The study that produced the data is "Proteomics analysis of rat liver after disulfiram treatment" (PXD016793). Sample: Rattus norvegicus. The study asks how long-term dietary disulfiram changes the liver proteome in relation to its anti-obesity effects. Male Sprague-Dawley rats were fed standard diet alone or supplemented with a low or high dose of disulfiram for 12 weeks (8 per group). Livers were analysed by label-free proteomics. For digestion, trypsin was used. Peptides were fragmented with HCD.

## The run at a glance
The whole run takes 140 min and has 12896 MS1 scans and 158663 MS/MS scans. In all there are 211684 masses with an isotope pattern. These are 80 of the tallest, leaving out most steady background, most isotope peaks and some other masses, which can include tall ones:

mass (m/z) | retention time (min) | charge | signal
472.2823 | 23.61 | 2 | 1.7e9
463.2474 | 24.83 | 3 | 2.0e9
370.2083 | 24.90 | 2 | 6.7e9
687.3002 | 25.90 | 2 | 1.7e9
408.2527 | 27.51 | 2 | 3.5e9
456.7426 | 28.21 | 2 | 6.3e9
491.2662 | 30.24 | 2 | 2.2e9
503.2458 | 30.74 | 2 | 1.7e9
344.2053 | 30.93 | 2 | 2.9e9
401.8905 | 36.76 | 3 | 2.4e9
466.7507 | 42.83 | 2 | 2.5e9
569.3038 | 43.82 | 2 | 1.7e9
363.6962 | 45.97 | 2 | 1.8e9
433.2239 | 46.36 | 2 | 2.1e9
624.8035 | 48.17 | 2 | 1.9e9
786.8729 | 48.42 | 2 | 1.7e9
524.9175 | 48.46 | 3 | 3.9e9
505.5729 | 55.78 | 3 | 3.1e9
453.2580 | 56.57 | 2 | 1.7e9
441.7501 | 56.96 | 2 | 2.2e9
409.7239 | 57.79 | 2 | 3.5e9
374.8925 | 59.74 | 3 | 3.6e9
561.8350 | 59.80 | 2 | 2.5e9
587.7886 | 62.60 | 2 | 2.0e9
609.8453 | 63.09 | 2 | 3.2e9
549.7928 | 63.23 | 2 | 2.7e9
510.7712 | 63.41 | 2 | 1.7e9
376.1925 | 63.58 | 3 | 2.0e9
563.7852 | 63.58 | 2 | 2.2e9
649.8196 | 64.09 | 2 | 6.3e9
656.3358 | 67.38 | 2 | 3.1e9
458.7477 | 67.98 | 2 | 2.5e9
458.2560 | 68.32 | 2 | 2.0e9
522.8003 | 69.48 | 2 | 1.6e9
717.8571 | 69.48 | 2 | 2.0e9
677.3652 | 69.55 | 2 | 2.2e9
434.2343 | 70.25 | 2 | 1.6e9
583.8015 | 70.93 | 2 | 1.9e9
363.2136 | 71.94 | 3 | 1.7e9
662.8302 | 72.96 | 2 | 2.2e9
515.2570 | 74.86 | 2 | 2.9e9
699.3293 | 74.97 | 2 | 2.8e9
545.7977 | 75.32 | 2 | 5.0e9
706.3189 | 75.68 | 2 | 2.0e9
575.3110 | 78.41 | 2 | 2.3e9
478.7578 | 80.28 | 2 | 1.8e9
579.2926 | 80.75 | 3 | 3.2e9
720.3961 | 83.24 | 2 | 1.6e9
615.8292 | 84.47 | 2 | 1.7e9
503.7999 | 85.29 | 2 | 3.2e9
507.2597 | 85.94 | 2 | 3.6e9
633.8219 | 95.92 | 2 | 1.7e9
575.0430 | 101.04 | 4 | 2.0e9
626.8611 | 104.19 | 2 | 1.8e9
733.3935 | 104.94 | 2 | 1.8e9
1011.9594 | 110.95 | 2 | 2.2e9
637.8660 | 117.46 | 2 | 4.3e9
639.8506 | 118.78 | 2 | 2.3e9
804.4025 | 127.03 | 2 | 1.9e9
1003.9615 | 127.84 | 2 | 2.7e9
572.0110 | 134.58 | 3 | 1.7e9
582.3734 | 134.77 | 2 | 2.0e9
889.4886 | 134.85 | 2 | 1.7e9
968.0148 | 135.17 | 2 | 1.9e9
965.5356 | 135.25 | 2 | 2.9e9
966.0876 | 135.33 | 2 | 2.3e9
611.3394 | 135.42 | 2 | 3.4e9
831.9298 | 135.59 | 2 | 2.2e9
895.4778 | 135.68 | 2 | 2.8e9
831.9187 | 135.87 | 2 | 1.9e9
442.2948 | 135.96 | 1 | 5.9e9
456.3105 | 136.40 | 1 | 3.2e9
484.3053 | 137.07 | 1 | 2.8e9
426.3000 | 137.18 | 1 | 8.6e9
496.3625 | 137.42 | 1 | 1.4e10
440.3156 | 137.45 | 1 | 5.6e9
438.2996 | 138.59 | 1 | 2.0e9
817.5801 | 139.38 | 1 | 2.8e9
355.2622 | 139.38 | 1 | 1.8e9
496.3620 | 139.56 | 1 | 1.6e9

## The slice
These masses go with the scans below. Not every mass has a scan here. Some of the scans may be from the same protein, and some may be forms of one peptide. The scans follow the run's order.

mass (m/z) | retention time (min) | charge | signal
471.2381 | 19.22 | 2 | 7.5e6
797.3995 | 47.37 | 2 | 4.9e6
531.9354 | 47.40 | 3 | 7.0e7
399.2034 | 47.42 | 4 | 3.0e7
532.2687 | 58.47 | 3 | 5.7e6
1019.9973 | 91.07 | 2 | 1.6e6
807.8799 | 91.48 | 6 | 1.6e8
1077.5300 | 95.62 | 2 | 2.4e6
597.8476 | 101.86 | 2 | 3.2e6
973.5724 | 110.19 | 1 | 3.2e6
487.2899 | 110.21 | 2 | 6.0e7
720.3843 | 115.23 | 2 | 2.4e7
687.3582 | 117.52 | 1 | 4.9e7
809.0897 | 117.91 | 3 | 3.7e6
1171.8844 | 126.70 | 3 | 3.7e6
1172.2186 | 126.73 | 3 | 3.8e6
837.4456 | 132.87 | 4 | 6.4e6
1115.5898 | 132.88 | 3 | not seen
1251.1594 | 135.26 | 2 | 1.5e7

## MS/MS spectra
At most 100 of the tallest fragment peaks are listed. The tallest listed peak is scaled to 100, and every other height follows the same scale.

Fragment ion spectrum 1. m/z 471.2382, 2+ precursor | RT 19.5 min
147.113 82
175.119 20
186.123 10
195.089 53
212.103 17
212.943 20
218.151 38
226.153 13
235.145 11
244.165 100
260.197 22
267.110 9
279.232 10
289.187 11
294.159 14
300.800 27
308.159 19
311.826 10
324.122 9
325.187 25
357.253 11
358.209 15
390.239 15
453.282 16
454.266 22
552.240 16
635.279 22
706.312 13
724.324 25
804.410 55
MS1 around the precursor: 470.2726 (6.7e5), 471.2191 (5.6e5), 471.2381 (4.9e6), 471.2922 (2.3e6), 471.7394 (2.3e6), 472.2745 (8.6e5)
Best candidate: HGVEETAAK
Estimated confidence: 99%
From: 17-beta-hydroxysteroid dehydrogenase 13 (Hsd17b13, Q5M875)
Annotation: y1 (147.113), y8 (804.410), b2 (195.089), y2 (218.151), b7 (724.324), b6-H2O (635.279), b4(2+) (212.103), b5 (552.240), y4 (390.239), b3 (294.159), b7-H2O (706.312), y3 (289.187)

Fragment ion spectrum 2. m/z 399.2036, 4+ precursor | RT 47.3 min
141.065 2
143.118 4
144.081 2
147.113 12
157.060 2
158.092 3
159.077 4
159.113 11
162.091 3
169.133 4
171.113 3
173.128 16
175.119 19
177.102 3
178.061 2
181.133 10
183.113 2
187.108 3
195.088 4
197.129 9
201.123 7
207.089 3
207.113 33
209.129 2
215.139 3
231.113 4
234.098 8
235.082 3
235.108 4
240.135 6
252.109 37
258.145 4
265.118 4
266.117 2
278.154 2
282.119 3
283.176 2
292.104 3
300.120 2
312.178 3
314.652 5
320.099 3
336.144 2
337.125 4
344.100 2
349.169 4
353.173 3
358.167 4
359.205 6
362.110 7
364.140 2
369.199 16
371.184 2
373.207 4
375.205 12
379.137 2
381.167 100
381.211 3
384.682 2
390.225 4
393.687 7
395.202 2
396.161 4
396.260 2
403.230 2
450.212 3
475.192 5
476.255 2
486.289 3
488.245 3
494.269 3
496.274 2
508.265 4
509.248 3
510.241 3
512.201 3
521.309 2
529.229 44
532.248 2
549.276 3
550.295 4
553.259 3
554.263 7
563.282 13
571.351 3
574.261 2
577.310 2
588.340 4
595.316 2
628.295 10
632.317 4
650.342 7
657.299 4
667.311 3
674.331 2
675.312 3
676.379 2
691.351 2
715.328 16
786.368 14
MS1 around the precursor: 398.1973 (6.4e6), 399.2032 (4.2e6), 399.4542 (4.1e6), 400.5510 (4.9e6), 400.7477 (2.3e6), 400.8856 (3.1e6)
Best candidate: NSGHIVTVASVC(cam)GHR
Estimated confidence: 99%
From: 17-beta-hydroxysteroid dehydrogenase 13 (Hsd17b13, Q5M875)
Annotation: y4 (529.229), y1 (175.119), y3 (369.199), y6 (715.328), y7 (786.368), y5 (628.295), y7(2+) (393.687), internal VAS-H2O (240.135), y5(2+) (314.652), a3 (231.113), y6(2+) (358.167), internal VAS (258.145), b4 (396.161), y6-H2O(2+) (349.169), y4(2+) (265.118), internal SGH (282.119), y2 (312.178), y1-NH3 (158.092), b5 (509.248), y4-NH3 (512.201), internal SGHI (395.202), b7-H2O (691.351), b4-NH3 (379.137), y7-H2O(2+) (384.682)

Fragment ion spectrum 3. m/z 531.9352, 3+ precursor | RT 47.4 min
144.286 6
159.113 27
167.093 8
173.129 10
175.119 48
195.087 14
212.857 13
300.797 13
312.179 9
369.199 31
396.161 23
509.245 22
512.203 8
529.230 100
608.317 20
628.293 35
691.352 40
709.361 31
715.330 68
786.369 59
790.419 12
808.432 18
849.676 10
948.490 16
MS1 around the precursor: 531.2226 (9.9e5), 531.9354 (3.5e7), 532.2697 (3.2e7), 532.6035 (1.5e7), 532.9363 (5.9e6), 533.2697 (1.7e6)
Same neutral mass as scan 2, in a different charge state and at about the same time. Recurring here: scan 2's b5, y1, y2, y3, y4, y5, y6 and y7.
Best candidate: NSGHIVTVASVC(cam)GHR
Estimated confidence: 99%
From: 17-beta-hydroxysteroid dehydrogenase 13 (Hsd17b13, Q5M875)
Annotation: y4 (529.230), y6 (715.330), y7 (786.369), y1 (175.119), b7-H2O (691.352), y5 (628.293), y3 (369.199), b7 (709.361), b4 (396.161), b5 (509.245), b6 (608.317), b8 (808.432), b10-H2O (948.490), internal GH (195.087), b8-H2O (790.419), y2 (312.179), y4-NH3 (512.203), internal GH-CO (167.093)

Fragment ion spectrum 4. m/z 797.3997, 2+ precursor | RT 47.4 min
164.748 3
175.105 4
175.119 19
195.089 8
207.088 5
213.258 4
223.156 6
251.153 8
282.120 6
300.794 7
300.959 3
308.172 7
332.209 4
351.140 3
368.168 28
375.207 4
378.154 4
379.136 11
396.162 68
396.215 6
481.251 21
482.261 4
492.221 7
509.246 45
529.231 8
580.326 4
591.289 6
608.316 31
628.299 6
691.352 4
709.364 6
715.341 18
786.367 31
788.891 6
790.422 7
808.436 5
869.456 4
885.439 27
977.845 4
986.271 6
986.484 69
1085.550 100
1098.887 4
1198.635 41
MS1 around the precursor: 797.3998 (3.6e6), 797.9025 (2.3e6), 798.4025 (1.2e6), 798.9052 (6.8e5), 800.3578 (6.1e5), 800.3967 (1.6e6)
Same neutral mass as scan 2, in a different charge state and at about the same time. Shared peaks include that scan's b4, b5, y1, y4, y5 and y7.
Best candidate: NSGHIVTVASVC(cam)GHR
Estimated confidence: 99%
From: 17-beta-hydroxysteroid dehydrogenase 13 (Hsd17b13, Q5M875)
Annotation: y10 (1085.550), y9 (986.484), b4 (396.162), b5 (509.246), y11 (1198.635), y7 (786.367), b6 (608.316), a4 (368.168), y8 (885.439), a5 (481.251), y1 (175.119), b4-NH3 (379.136), y4 (529.231), internal GH (195.089), internal HI (251.153), b5-NH3 (492.221), b8-H2O (790.422), internal GHI (308.172), internal SGH (282.120), internal HI-CO (223.156), y5 (628.299), b6-NH3 (591.289), b7 (709.364), precursor-NH3(2+) (788.891), b8 (808.436), b7-H2O (691.352), b4-H2O (378.154)

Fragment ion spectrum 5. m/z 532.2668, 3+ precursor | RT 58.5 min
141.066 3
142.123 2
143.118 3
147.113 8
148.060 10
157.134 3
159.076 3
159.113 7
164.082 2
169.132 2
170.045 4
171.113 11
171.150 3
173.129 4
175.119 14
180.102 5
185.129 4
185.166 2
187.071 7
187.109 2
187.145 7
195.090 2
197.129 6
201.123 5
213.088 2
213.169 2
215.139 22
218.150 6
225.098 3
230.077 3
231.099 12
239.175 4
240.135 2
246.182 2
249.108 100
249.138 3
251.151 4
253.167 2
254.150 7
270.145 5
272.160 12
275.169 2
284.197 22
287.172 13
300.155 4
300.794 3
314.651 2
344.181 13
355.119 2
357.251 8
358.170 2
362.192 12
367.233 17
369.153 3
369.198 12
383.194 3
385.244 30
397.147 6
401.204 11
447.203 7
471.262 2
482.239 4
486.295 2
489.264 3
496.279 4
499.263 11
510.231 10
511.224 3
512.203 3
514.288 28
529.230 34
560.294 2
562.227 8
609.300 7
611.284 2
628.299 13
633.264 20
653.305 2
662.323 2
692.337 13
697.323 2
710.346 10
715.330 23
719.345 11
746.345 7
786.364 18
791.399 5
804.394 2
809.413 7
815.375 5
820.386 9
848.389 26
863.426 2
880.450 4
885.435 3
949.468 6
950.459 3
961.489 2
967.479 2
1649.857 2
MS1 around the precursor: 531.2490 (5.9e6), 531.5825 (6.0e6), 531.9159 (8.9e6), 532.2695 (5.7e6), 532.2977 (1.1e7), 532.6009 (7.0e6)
Against scan 2, this peptide measures about 0.99 Da heavier. The peaks in common include that scan's y1, y3, y4, y5, y5(2+), y6, y6(2+) and y7. Moved by the same mass: that scan's b4 to 397.147, b5 to 510.231.
Best candidate: N(deam)SGHIVTVASVC(cam)GHR
Estimated confidence: 90%
From: 17-beta-hydroxysteroid dehydrogenase 13 (Hsd17b13, Q5M875)
Annotation: y4 (529.230), y6 (715.330), y7 (786.364), y1 (175.119), b7-H2O (692.337), y5 (628.299), internal TVA (272.160), y3 (369.198), b7 (710.346), b5 (510.231), b6 (609.300), internal TVA-H2O (254.150), b8 (809.413), b10-H2O (949.468), b4 (397.147), b8-H2O (791.399), b9 (880.450), a5 (482.239), y8 (885.435), b10-NH3 (950.459), a4 (369.153), y4-NH3 (512.203), y6(2+) (358.170), internal C(cam)GH (355.119), b10 (967.479), y5(2+) (314.651), y6-H2O (697.323), b9-NH3 (863.426)

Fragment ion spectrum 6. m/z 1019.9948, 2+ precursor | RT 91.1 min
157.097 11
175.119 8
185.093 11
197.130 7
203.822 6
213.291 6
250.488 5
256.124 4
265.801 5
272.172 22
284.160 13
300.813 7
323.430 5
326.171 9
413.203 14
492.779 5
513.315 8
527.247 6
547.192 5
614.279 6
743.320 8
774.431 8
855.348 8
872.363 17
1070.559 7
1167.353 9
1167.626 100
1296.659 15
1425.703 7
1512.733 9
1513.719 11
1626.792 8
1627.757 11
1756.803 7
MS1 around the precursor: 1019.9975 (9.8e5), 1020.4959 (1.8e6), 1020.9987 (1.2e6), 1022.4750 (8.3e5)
Best candidate: SPVENSEEPPQANFGAIPR
Estimated confidence: 99%
From: Mitochondrial antiviral-signaling protein (Mavs, Q66HG9)
Annotation: y11 (1167.626), y2 (272.172), b8 (872.363), y12 (1296.659), b4 (413.203), b3 (284.160), b2 (185.093), a2 (157.097), y14 (1512.733), internal PVE (326.171), y1 (175.119), y15 (1626.792), y7 (774.431), b7 (743.320), b8-NH3 (855.348), y5 (513.315), y13 (1425.703), y10 (1070.559), internal PV (197.130), b5 (527.247), b6 (614.279)

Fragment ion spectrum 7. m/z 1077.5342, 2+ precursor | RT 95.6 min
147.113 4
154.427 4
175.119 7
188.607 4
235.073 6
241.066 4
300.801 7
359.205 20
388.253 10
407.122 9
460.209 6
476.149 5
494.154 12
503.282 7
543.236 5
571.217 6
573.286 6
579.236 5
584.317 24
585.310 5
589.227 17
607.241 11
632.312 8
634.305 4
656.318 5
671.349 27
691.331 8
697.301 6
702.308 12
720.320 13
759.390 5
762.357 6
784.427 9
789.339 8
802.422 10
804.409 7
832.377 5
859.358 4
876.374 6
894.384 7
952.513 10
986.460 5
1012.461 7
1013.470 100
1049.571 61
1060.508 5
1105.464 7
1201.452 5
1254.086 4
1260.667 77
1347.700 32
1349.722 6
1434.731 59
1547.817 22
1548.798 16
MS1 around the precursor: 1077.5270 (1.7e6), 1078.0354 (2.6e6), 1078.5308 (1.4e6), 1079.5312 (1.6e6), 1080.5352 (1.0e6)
Best candidate: M(ox)SGDSLISSPNPPALSPQPSR
Estimated confidence: 99%
From: Mitochondrial antiviral-signaling protein (Mavs, Q66HG9)
Annotation: y12 (1260.667), y10 (1049.571), y14 (1434.731), y13 (1347.700), y6 (671.349), y5 (584.317), y15 (1547.817), y3 (359.205), b6-H2O (589.227), b7 (720.320), b7-H2O (702.308), b5 (494.154), b6 (607.241), y9 (952.513), b4 (407.122), y7 (784.427), b8-H2O (789.339), b9 (894.384), b11 (1105.464), y1 (175.119), b9-H2O (876.374), b2 (235.073), b5-H2O (476.149), b6-CH4SO (543.236)

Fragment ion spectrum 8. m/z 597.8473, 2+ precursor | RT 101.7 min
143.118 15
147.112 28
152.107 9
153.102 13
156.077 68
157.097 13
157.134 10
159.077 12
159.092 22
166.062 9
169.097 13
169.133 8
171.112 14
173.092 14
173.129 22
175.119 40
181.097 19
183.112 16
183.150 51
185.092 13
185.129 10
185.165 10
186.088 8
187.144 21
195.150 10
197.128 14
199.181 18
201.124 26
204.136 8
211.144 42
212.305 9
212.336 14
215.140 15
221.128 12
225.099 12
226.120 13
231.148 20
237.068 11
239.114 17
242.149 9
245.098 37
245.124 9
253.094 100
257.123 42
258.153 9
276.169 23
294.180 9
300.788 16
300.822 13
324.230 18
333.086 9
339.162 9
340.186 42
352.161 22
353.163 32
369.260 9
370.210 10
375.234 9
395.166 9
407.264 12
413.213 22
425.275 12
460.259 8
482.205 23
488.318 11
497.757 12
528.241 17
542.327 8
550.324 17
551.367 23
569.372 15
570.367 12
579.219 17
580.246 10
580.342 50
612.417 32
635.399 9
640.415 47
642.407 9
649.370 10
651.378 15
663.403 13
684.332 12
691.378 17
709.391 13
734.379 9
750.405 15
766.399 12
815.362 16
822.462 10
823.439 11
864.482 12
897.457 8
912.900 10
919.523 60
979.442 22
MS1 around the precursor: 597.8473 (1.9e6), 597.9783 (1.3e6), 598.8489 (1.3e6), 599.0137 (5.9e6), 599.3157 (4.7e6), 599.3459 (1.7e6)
Best candidate: no confident match

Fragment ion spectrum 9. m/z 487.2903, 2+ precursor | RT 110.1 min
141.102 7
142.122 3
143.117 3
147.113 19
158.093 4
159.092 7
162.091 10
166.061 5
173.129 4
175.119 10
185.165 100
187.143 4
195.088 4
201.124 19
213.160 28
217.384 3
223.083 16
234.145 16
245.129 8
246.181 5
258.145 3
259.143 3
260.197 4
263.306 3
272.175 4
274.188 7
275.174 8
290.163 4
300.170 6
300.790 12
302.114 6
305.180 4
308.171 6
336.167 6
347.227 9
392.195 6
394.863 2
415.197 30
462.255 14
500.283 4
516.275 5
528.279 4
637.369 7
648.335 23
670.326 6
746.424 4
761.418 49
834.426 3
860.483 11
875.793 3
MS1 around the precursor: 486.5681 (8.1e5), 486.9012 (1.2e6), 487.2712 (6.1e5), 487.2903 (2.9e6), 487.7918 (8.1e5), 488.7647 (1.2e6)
Best candidate: LVLWDISK
Estimated confidence: 99%
From: 17-beta-hydroxysteroid dehydrogenase 13 (Hsd17b13, Q5M875)
Annotation: a2 (185.165), y6 (761.418), internal LWD (415.197), b2 (213.160), y5 (648.335), y1 (147.113), internal IS (201.124), y2 (234.145), y4 (462.255), y7 (860.483), y3 (347.227), imm. W (159.092), internal LW (300.170), internal WD (302.114), internal LWDI (528.279), internal LW-CO (272.175), internal IS-CO (173.129)

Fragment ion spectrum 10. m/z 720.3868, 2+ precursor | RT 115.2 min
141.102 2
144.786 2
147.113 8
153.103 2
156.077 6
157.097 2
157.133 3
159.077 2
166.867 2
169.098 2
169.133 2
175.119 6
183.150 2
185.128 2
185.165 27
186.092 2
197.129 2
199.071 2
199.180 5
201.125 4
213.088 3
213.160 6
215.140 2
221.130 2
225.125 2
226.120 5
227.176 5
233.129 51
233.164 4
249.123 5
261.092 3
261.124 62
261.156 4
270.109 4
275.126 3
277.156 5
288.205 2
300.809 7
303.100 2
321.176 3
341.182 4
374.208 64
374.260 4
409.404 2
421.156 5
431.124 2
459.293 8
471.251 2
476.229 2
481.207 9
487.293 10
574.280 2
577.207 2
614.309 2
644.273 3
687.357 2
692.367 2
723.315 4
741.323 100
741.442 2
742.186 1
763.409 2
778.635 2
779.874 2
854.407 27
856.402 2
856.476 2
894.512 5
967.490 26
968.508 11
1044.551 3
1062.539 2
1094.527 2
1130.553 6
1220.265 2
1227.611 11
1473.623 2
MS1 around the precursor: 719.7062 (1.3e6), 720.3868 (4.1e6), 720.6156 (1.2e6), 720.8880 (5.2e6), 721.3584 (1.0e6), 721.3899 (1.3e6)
Best candidate: VIPYLIPYC(cam)SSK
Estimated confidence: 99%
From: 17-beta-hydroxysteroid dehydrogenase 13 (Hsd17b13, Q5M875)
Annotation: y6 (741.323), internal IPY (374.208), a2 (185.165), y7 (854.407), y8 (967.490), y10 (1227.611), internal IPYL (487.293), y4 (481.207), y1 (147.113), y9 (1130.553), b2 (213.160), internal PYC(cam) (421.156), y6-H2O (723.315), y3 (321.176), y5 (644.273), y10(2+) (614.309)

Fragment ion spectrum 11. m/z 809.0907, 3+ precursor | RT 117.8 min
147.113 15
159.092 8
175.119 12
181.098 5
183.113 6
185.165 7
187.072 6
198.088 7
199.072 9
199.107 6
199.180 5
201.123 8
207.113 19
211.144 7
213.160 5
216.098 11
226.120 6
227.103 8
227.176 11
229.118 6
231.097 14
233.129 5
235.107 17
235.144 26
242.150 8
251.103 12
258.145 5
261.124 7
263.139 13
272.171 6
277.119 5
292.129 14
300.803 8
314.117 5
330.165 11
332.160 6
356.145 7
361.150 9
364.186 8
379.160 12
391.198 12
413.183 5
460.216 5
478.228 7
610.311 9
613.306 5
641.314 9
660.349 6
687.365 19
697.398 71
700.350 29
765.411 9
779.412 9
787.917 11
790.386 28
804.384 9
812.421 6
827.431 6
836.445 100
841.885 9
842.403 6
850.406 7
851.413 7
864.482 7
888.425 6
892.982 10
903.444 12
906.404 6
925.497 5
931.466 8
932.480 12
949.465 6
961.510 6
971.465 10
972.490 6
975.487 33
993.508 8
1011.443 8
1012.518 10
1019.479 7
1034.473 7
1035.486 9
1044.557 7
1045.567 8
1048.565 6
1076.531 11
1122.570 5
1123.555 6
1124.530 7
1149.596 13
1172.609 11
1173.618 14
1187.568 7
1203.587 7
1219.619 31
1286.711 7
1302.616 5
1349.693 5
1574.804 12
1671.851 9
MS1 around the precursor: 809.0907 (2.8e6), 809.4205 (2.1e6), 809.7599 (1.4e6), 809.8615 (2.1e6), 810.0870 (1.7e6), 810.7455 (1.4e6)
Best candidate: VYQSYLPPGASLHSLDPLQSPR
Estimated confidence: 99%
From: Mitochondrial antiviral-signaling protein (Mavs, Q66HG9)
Annotation: y16(2+) (836.445), y6 (697.398), a2 (235.144), b2 (263.139), y10 (1149.596), y15 (1574.804), internal YQS (379.160), b3 (391.198), y1 (175.119), internal GAS (216.098), b10 (1076.531), y15(2+) (787.917), y17(2+) (892.982), internal YQS-H2O (361.150), y16 (1671.851), y15-NH3(2+) (779.412), b8-NH3 (931.466), internal SYL (364.186), b7 (851.413), internal GAS-H2O (198.088), b4 (478.228), y7 (812.421), internal PGA (226.120), y2 (272.171), y16-H2O(2+) (827.431), b4-H2O (460.216), y8 (925.497), y12 (1349.693)
Probable second peptide in the scan: SFYPEEVSSMVLTK, charge 2, m/z 808.90; its peaks: y1 (147.113), b2 (235.107), y7 (765.411), y8 (864.482), y10 (1122.570), y11 (1219.619)

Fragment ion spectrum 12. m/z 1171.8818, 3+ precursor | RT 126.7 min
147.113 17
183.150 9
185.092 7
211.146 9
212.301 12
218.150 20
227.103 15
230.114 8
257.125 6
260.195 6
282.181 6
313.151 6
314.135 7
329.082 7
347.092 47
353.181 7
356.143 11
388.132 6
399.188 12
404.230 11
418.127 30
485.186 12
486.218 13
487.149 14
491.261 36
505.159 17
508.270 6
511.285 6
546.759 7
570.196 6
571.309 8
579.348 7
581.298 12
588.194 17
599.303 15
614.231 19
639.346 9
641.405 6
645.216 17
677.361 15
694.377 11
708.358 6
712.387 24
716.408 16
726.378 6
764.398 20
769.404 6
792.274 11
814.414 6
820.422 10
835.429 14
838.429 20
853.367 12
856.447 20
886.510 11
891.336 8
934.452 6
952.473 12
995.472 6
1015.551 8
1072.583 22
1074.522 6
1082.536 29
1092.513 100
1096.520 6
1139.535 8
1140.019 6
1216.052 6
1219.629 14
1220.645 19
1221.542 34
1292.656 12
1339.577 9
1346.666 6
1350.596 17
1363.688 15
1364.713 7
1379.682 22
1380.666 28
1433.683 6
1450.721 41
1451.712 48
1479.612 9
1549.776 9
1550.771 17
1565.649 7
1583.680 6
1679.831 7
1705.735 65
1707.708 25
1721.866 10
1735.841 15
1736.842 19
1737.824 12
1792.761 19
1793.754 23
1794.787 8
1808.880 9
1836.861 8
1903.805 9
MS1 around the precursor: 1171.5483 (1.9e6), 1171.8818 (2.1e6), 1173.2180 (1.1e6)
Best candidate: SPSVDLLGSPEPLATQQSPEEEEPC(cam)ASSVSWAK at M+1
Estimated confidence: 75%
Other candidates: SPSVDLLGSPEPLATQQ(deam)SPEEEEPC(cam)ASSVSWAK, 10%; SPSVDLLGSPEPLATQ(deam)QSPEEEEPC(cam)ASSVSWAK, 10%
The extra dalton could be deamidation or an isotope peak.
From: Mitochondrial antiviral-signaling protein (Mavs, Q66HG9)
Annotation (best match): y10 (1092.513), y15 (1705.735), y4 (491.261), b11 (1082.536), b7 (712.387), y16 isotope (1793.754), y7 (764.398), y2 (218.150), b9-H2O (838.429), b9 (856.447), internal PEEEE (614.231), y16 (1792.761), y12 (1350.596), y1 (147.113), internal PE (227.103), b6 (599.303), y6 (677.361), y8 (835.429), b5 (486.218), y15(2+) (853.367), internal PEEE (485.186), b6-H2O (581.298), internal PSVD (399.188), internal PEE (356.143), b7-H2O (694.377), y3 (404.230), internal PL-CO (183.150), internal PLATQQ (639.346), y17-NH3 (1903.805), internal PL (211.146), internal TQ (230.114), a6 (571.309), internal SPE (314.135), b2 (185.092), b4-H2O (353.181), y10(2+) (546.759), b8 (769.404), y22(2+) (1216.052), internal QQ (257.125), internal QSP (313.151), internal PLATQ (511.285), internal EEE (388.132), internal PLA (282.181)

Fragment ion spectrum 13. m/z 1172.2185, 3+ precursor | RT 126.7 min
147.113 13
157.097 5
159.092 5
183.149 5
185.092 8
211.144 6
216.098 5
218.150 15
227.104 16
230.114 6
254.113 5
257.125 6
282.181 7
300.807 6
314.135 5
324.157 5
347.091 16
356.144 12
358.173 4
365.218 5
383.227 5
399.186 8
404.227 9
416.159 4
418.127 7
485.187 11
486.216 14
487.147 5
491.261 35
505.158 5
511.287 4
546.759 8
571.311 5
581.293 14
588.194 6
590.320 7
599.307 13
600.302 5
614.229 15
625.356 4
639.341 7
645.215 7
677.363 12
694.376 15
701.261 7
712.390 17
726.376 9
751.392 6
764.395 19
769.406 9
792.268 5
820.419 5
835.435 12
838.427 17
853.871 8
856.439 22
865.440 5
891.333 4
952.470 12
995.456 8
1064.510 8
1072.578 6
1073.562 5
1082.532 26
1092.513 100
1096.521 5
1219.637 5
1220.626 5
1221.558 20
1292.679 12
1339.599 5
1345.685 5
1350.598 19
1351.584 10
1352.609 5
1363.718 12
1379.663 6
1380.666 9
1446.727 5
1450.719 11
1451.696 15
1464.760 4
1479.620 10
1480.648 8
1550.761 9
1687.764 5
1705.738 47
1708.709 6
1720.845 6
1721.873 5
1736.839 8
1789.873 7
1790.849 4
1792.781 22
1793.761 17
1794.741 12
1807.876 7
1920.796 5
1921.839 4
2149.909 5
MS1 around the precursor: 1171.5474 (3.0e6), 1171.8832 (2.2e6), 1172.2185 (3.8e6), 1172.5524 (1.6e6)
Best candidate: SPSVDLLGSPEPLATQQSPEEEEPC(cam)ASSVSWAK at M+2
Estimated confidence: 95%
From: Mitochondrial antiviral-signaling protein (Mavs, Q66HG9)
Annotation: y10 (1092.513), y15 (1705.738), y4 (491.261), b11 (1082.532), b9 (856.439), y16 (1792.781), y11 (1221.558), y7 (764.395), y12 (1350.598), b9-H2O (838.427), b7 (712.390), internal PE (227.104), y2 (218.150), internal PEEEE (614.229), b7-H2O (694.376), b6-H2O (581.293), b5 (486.216), b6 (599.307), y1 (147.113), internal PEE (356.144), b14 (1363.718), b13 (1292.679), y8 (835.435), y6 (677.363), internal PEEE (485.187), y13 (1479.620), y3 (404.227), b8 (769.406), y10(2+) (546.759), b11-H2O (1064.510), b2 (185.092), internal PSVD (399.186), y9 (995.456), y5 (590.320), b18 (1807.876), b18-H2O (1789.873), internal PLATQQ (639.341), internal PLA (282.181), internal TQ (230.114), internal QQ (257.125), b8-H2O (751.392), b17 (1720.845), internal PL (211.144), b14-H2O (1345.685), y17 (1920.796), a2 (157.097), y19 (2149.909), imm. W (159.092), internal PL-CO (183.149), b15-H2O (1446.727), b3-H2O (254.113), internal PEP (324.157), internal QS (216.098), internal PLAT (383.227), internal SPE (314.135), a6 (571.311), b15 (1464.760), internal PLATQ (511.287), internal PSVDLL (625.356), internal PC(cam)AS (416.159), b18-NH3 (1790.849), internal TQQ (358.173)

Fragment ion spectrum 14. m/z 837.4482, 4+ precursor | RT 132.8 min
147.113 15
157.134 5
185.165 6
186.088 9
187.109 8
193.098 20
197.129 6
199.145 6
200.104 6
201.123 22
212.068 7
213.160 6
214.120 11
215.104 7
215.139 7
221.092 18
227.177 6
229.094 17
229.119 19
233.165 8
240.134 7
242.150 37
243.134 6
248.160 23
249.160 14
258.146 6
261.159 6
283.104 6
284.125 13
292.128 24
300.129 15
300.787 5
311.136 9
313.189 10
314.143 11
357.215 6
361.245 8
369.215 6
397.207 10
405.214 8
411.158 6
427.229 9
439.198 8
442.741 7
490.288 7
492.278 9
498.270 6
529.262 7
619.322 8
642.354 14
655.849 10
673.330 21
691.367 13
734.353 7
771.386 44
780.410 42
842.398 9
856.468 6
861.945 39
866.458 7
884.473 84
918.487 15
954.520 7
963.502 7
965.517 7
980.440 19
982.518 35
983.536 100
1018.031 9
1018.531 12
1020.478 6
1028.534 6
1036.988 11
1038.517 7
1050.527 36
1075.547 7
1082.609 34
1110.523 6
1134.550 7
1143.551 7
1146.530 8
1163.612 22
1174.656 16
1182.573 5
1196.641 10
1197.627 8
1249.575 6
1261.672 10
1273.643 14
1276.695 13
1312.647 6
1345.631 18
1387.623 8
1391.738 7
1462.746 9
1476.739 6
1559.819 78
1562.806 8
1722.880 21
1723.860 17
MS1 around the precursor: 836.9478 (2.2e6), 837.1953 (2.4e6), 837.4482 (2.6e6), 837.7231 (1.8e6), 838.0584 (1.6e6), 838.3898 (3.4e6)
Best candidate: KEVGDIEIVVNNAGAIYPADLLSTKDEEITK at M+2
Estimated confidence: 99%
From: 17-beta-hydroxysteroid dehydrogenase 13 (Hsd17b13, Q5M875)
Annotation: b9 (983.536), b8 (884.473), y14 (1559.819), b7 (771.386), y14(2+) (780.410), y15(2+) (861.945), internal GAI (242.150), y9 (1050.527), y18(2+) (982.518), b10 (1082.609), y2 (248.160), internal LS (201.123), y10 (1163.612), y15 (1722.880), internal EV (229.119), internal NN (229.094), y1 (147.113), internal NNA (300.129), y16(2+) (918.487), b6 (642.354), y11 (1276.695), b13(2+) (691.367), internal PAD (284.125), y19(2+) isotope (1018.531), internal VN (214.120), internal VVN (313.189), b11 (1196.641), b4-NH3 (397.207), b12(2+) (655.849), internal NA (186.088), internal VVNN (427.229), y19(2+) (1018.031), y13 (1462.746), b9(2+) (492.278), internal GAIY (405.214), y3 (361.245), y5 (619.322), b2-H2O (240.134), y8 (963.502), b5 (529.262), y6 (734.353), y12 (1391.738), b8-H2O (866.458), b8(2+) (442.741), b9-H2O (965.517), internal IT (215.139), y4 (490.288), internal AGA (200.104), internal VV (199.145), internal IV-CO (185.165), b3 (357.215), internal IE (243.134), b2 (258.146), internal LL (227.177), internal IV (213.160), internal IT-H2O (197.129)

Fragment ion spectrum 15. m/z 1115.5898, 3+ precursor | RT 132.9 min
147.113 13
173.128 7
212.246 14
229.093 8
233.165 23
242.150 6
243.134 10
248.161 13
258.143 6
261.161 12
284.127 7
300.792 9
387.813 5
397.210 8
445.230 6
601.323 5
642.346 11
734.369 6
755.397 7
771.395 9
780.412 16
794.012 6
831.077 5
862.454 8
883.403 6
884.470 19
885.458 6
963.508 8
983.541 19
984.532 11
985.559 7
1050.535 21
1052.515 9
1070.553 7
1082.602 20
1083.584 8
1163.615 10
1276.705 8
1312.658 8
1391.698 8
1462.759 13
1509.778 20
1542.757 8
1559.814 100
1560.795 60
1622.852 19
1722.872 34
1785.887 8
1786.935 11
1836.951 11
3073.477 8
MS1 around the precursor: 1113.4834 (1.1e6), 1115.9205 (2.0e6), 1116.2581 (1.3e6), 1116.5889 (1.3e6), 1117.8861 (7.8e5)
Best candidate: KEVGDIEIVVNNAGAIYPADLLSTKDEEITK
Estimated confidence: 99%
From: 17-beta-hydroxysteroid dehydrogenase 13 (Hsd17b13, Q5M875)
Annotation: y14 (1559.814), y15 (1722.872), y9 (1050.535), b10 (1082.602), b15 (1509.778), b9 (983.541), b8 (884.470), b16 (1622.852), y14(2+) (780.412), y2 (248.161), y13 (1462.759), y1 (147.113), b6 (642.346), internal IE (243.134), y10 (1163.615), b7 (771.395), y11 (1276.705), y7 (862.454), b4-NH3 (397.210), internal NN (229.093), y8 (963.508), b15(2+) (755.397), internal GAI (242.150), y6 (734.369), b2 (258.143), y5-H2O (601.323)

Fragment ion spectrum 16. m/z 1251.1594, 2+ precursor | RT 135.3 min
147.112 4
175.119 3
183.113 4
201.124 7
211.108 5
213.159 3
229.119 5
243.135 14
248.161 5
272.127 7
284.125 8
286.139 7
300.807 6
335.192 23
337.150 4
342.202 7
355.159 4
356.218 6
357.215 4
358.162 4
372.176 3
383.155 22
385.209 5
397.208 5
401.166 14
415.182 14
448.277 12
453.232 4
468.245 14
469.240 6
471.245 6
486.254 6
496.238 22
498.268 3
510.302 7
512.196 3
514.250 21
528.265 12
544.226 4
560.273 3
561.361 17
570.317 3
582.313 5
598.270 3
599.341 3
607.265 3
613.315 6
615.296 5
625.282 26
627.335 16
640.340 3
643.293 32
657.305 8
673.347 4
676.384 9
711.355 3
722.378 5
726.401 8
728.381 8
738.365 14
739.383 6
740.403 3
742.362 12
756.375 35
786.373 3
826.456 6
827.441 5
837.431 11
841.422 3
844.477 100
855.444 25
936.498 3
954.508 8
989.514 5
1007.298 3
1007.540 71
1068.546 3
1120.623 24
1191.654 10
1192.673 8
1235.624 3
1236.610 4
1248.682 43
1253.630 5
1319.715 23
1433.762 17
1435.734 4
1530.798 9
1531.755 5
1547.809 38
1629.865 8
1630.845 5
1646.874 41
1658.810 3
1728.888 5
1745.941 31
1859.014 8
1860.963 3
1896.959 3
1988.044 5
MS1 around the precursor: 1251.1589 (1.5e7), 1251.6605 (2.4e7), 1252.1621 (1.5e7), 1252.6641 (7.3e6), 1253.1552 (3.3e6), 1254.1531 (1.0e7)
Best candidate: EVGDIEIVVNNAGAIYPADLLSTK
Estimated confidence: 99%
From: 17-beta-hydroxysteroid dehydrogenase 13 (Hsd17b13, Q5M875)
Annotation: y8 (844.477), y9 (1007.540), y12 (1248.682), y16 (1646.874), y15 (1547.809), b7 (756.375), b6 (643.293), y17 (1745.941), b6-H2O (625.282), b8 (855.444), y10 (1120.623), y3 (335.192), y13 (1319.715), b4-H2O (383.155), b5-H2O (496.238), b5 (514.250), y5 (561.361), y14 (1433.762), b7-H2O (738.365), internal IE (243.135), internal GDIE (415.182), b4 (401.166), y4 (448.277), b8-H2O (837.431), y11 (1191.654), y6 (676.384), b9 (954.508), internal PAD (284.125), y18 (1859.014), a7 (728.381), b3 (286.139), internal EIV (342.202), a2 (201.124), a5 (486.254), internal DIEI (471.245), internal IEI (356.218), y8-H2O (826.456), a6 (615.296), y2 (248.161), internal VGDI (385.209), b2 (229.119), b12 (1253.630), y8-NH3 (827.441), y19 (1988.044), internal PADL (397.208), b2-H2O (211.108), b12-NH3 (1236.610), internal DIE (358.162), y1 (147.112), b10 (1068.546), b9-H2O (936.498), internal IV (213.159), b12-H2O (1235.624)

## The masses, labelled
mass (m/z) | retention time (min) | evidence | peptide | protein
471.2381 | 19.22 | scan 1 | HGVEETAAK | Hsd17b13
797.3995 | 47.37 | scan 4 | NSGHIVTVASVC(cam)GHR | Hsd17b13
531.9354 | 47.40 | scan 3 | NSGHIVTVASVC(cam)GHR | Hsd17b13
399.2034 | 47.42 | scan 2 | NSGHIVTVASVC(cam)GHR | Hsd17b13
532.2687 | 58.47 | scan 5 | N(deam)SGHIVTVASVC(cam)GHR | Hsd17b13
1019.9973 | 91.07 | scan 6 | SPVENSEEPPQANFGAIPR | Mavs
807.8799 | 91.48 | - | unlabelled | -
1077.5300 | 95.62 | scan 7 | M(ox)SGDSLISSPNPPALSPQPSR | Mavs
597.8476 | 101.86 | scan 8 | unlabelled | -
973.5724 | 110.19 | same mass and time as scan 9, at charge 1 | LVLWDISK | Hsd17b13
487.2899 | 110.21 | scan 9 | LVLWDISK | Hsd17b13
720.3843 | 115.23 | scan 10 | VIPYLIPYC(cam)SSK | Hsd17b13
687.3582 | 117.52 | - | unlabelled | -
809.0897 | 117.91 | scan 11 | VYQSYLPPGASLHSLDPLQSPR | Mavs
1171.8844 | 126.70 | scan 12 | SPSVDLLGSPEPLATQQSPEEEEPC(cam)ASSVSWAK at M+1 (uncertain) | Mavs
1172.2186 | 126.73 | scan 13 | SPSVDLLGSPEPLATQQSPEEEEPC(cam)ASSVSWAK at M+2 | Mavs
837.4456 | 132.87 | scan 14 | KEVGDIEIVVNNAGAIYPADLLSTKDEEITK at M+2 | Hsd17b13
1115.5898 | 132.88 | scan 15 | KEVGDIEIVVNNAGAIYPADLLSTKDEEITK | Hsd17b13
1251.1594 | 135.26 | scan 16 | EVGDIEIVVNNAGAIYPADLLSTK | Hsd17b13

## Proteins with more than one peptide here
- Scans 1, 2, 3, 4, 5, 9, 10, 14, 15 and 16: 6 peptides of 17-beta-hydroxysteroid dehydrogenase 13 (Hsd17b13, Q5M875). These scans cover residues 63-79, 109-139 and 163-189 of its 300 residues.
- Scans 6, 7, 11, 12 and 13: 4 peptides of Mitochondrial antiviral-signaling protein (Mavs, Q66HG9). These scans cover residues 91-112, 152-191 and 450-482 of its 507 residues.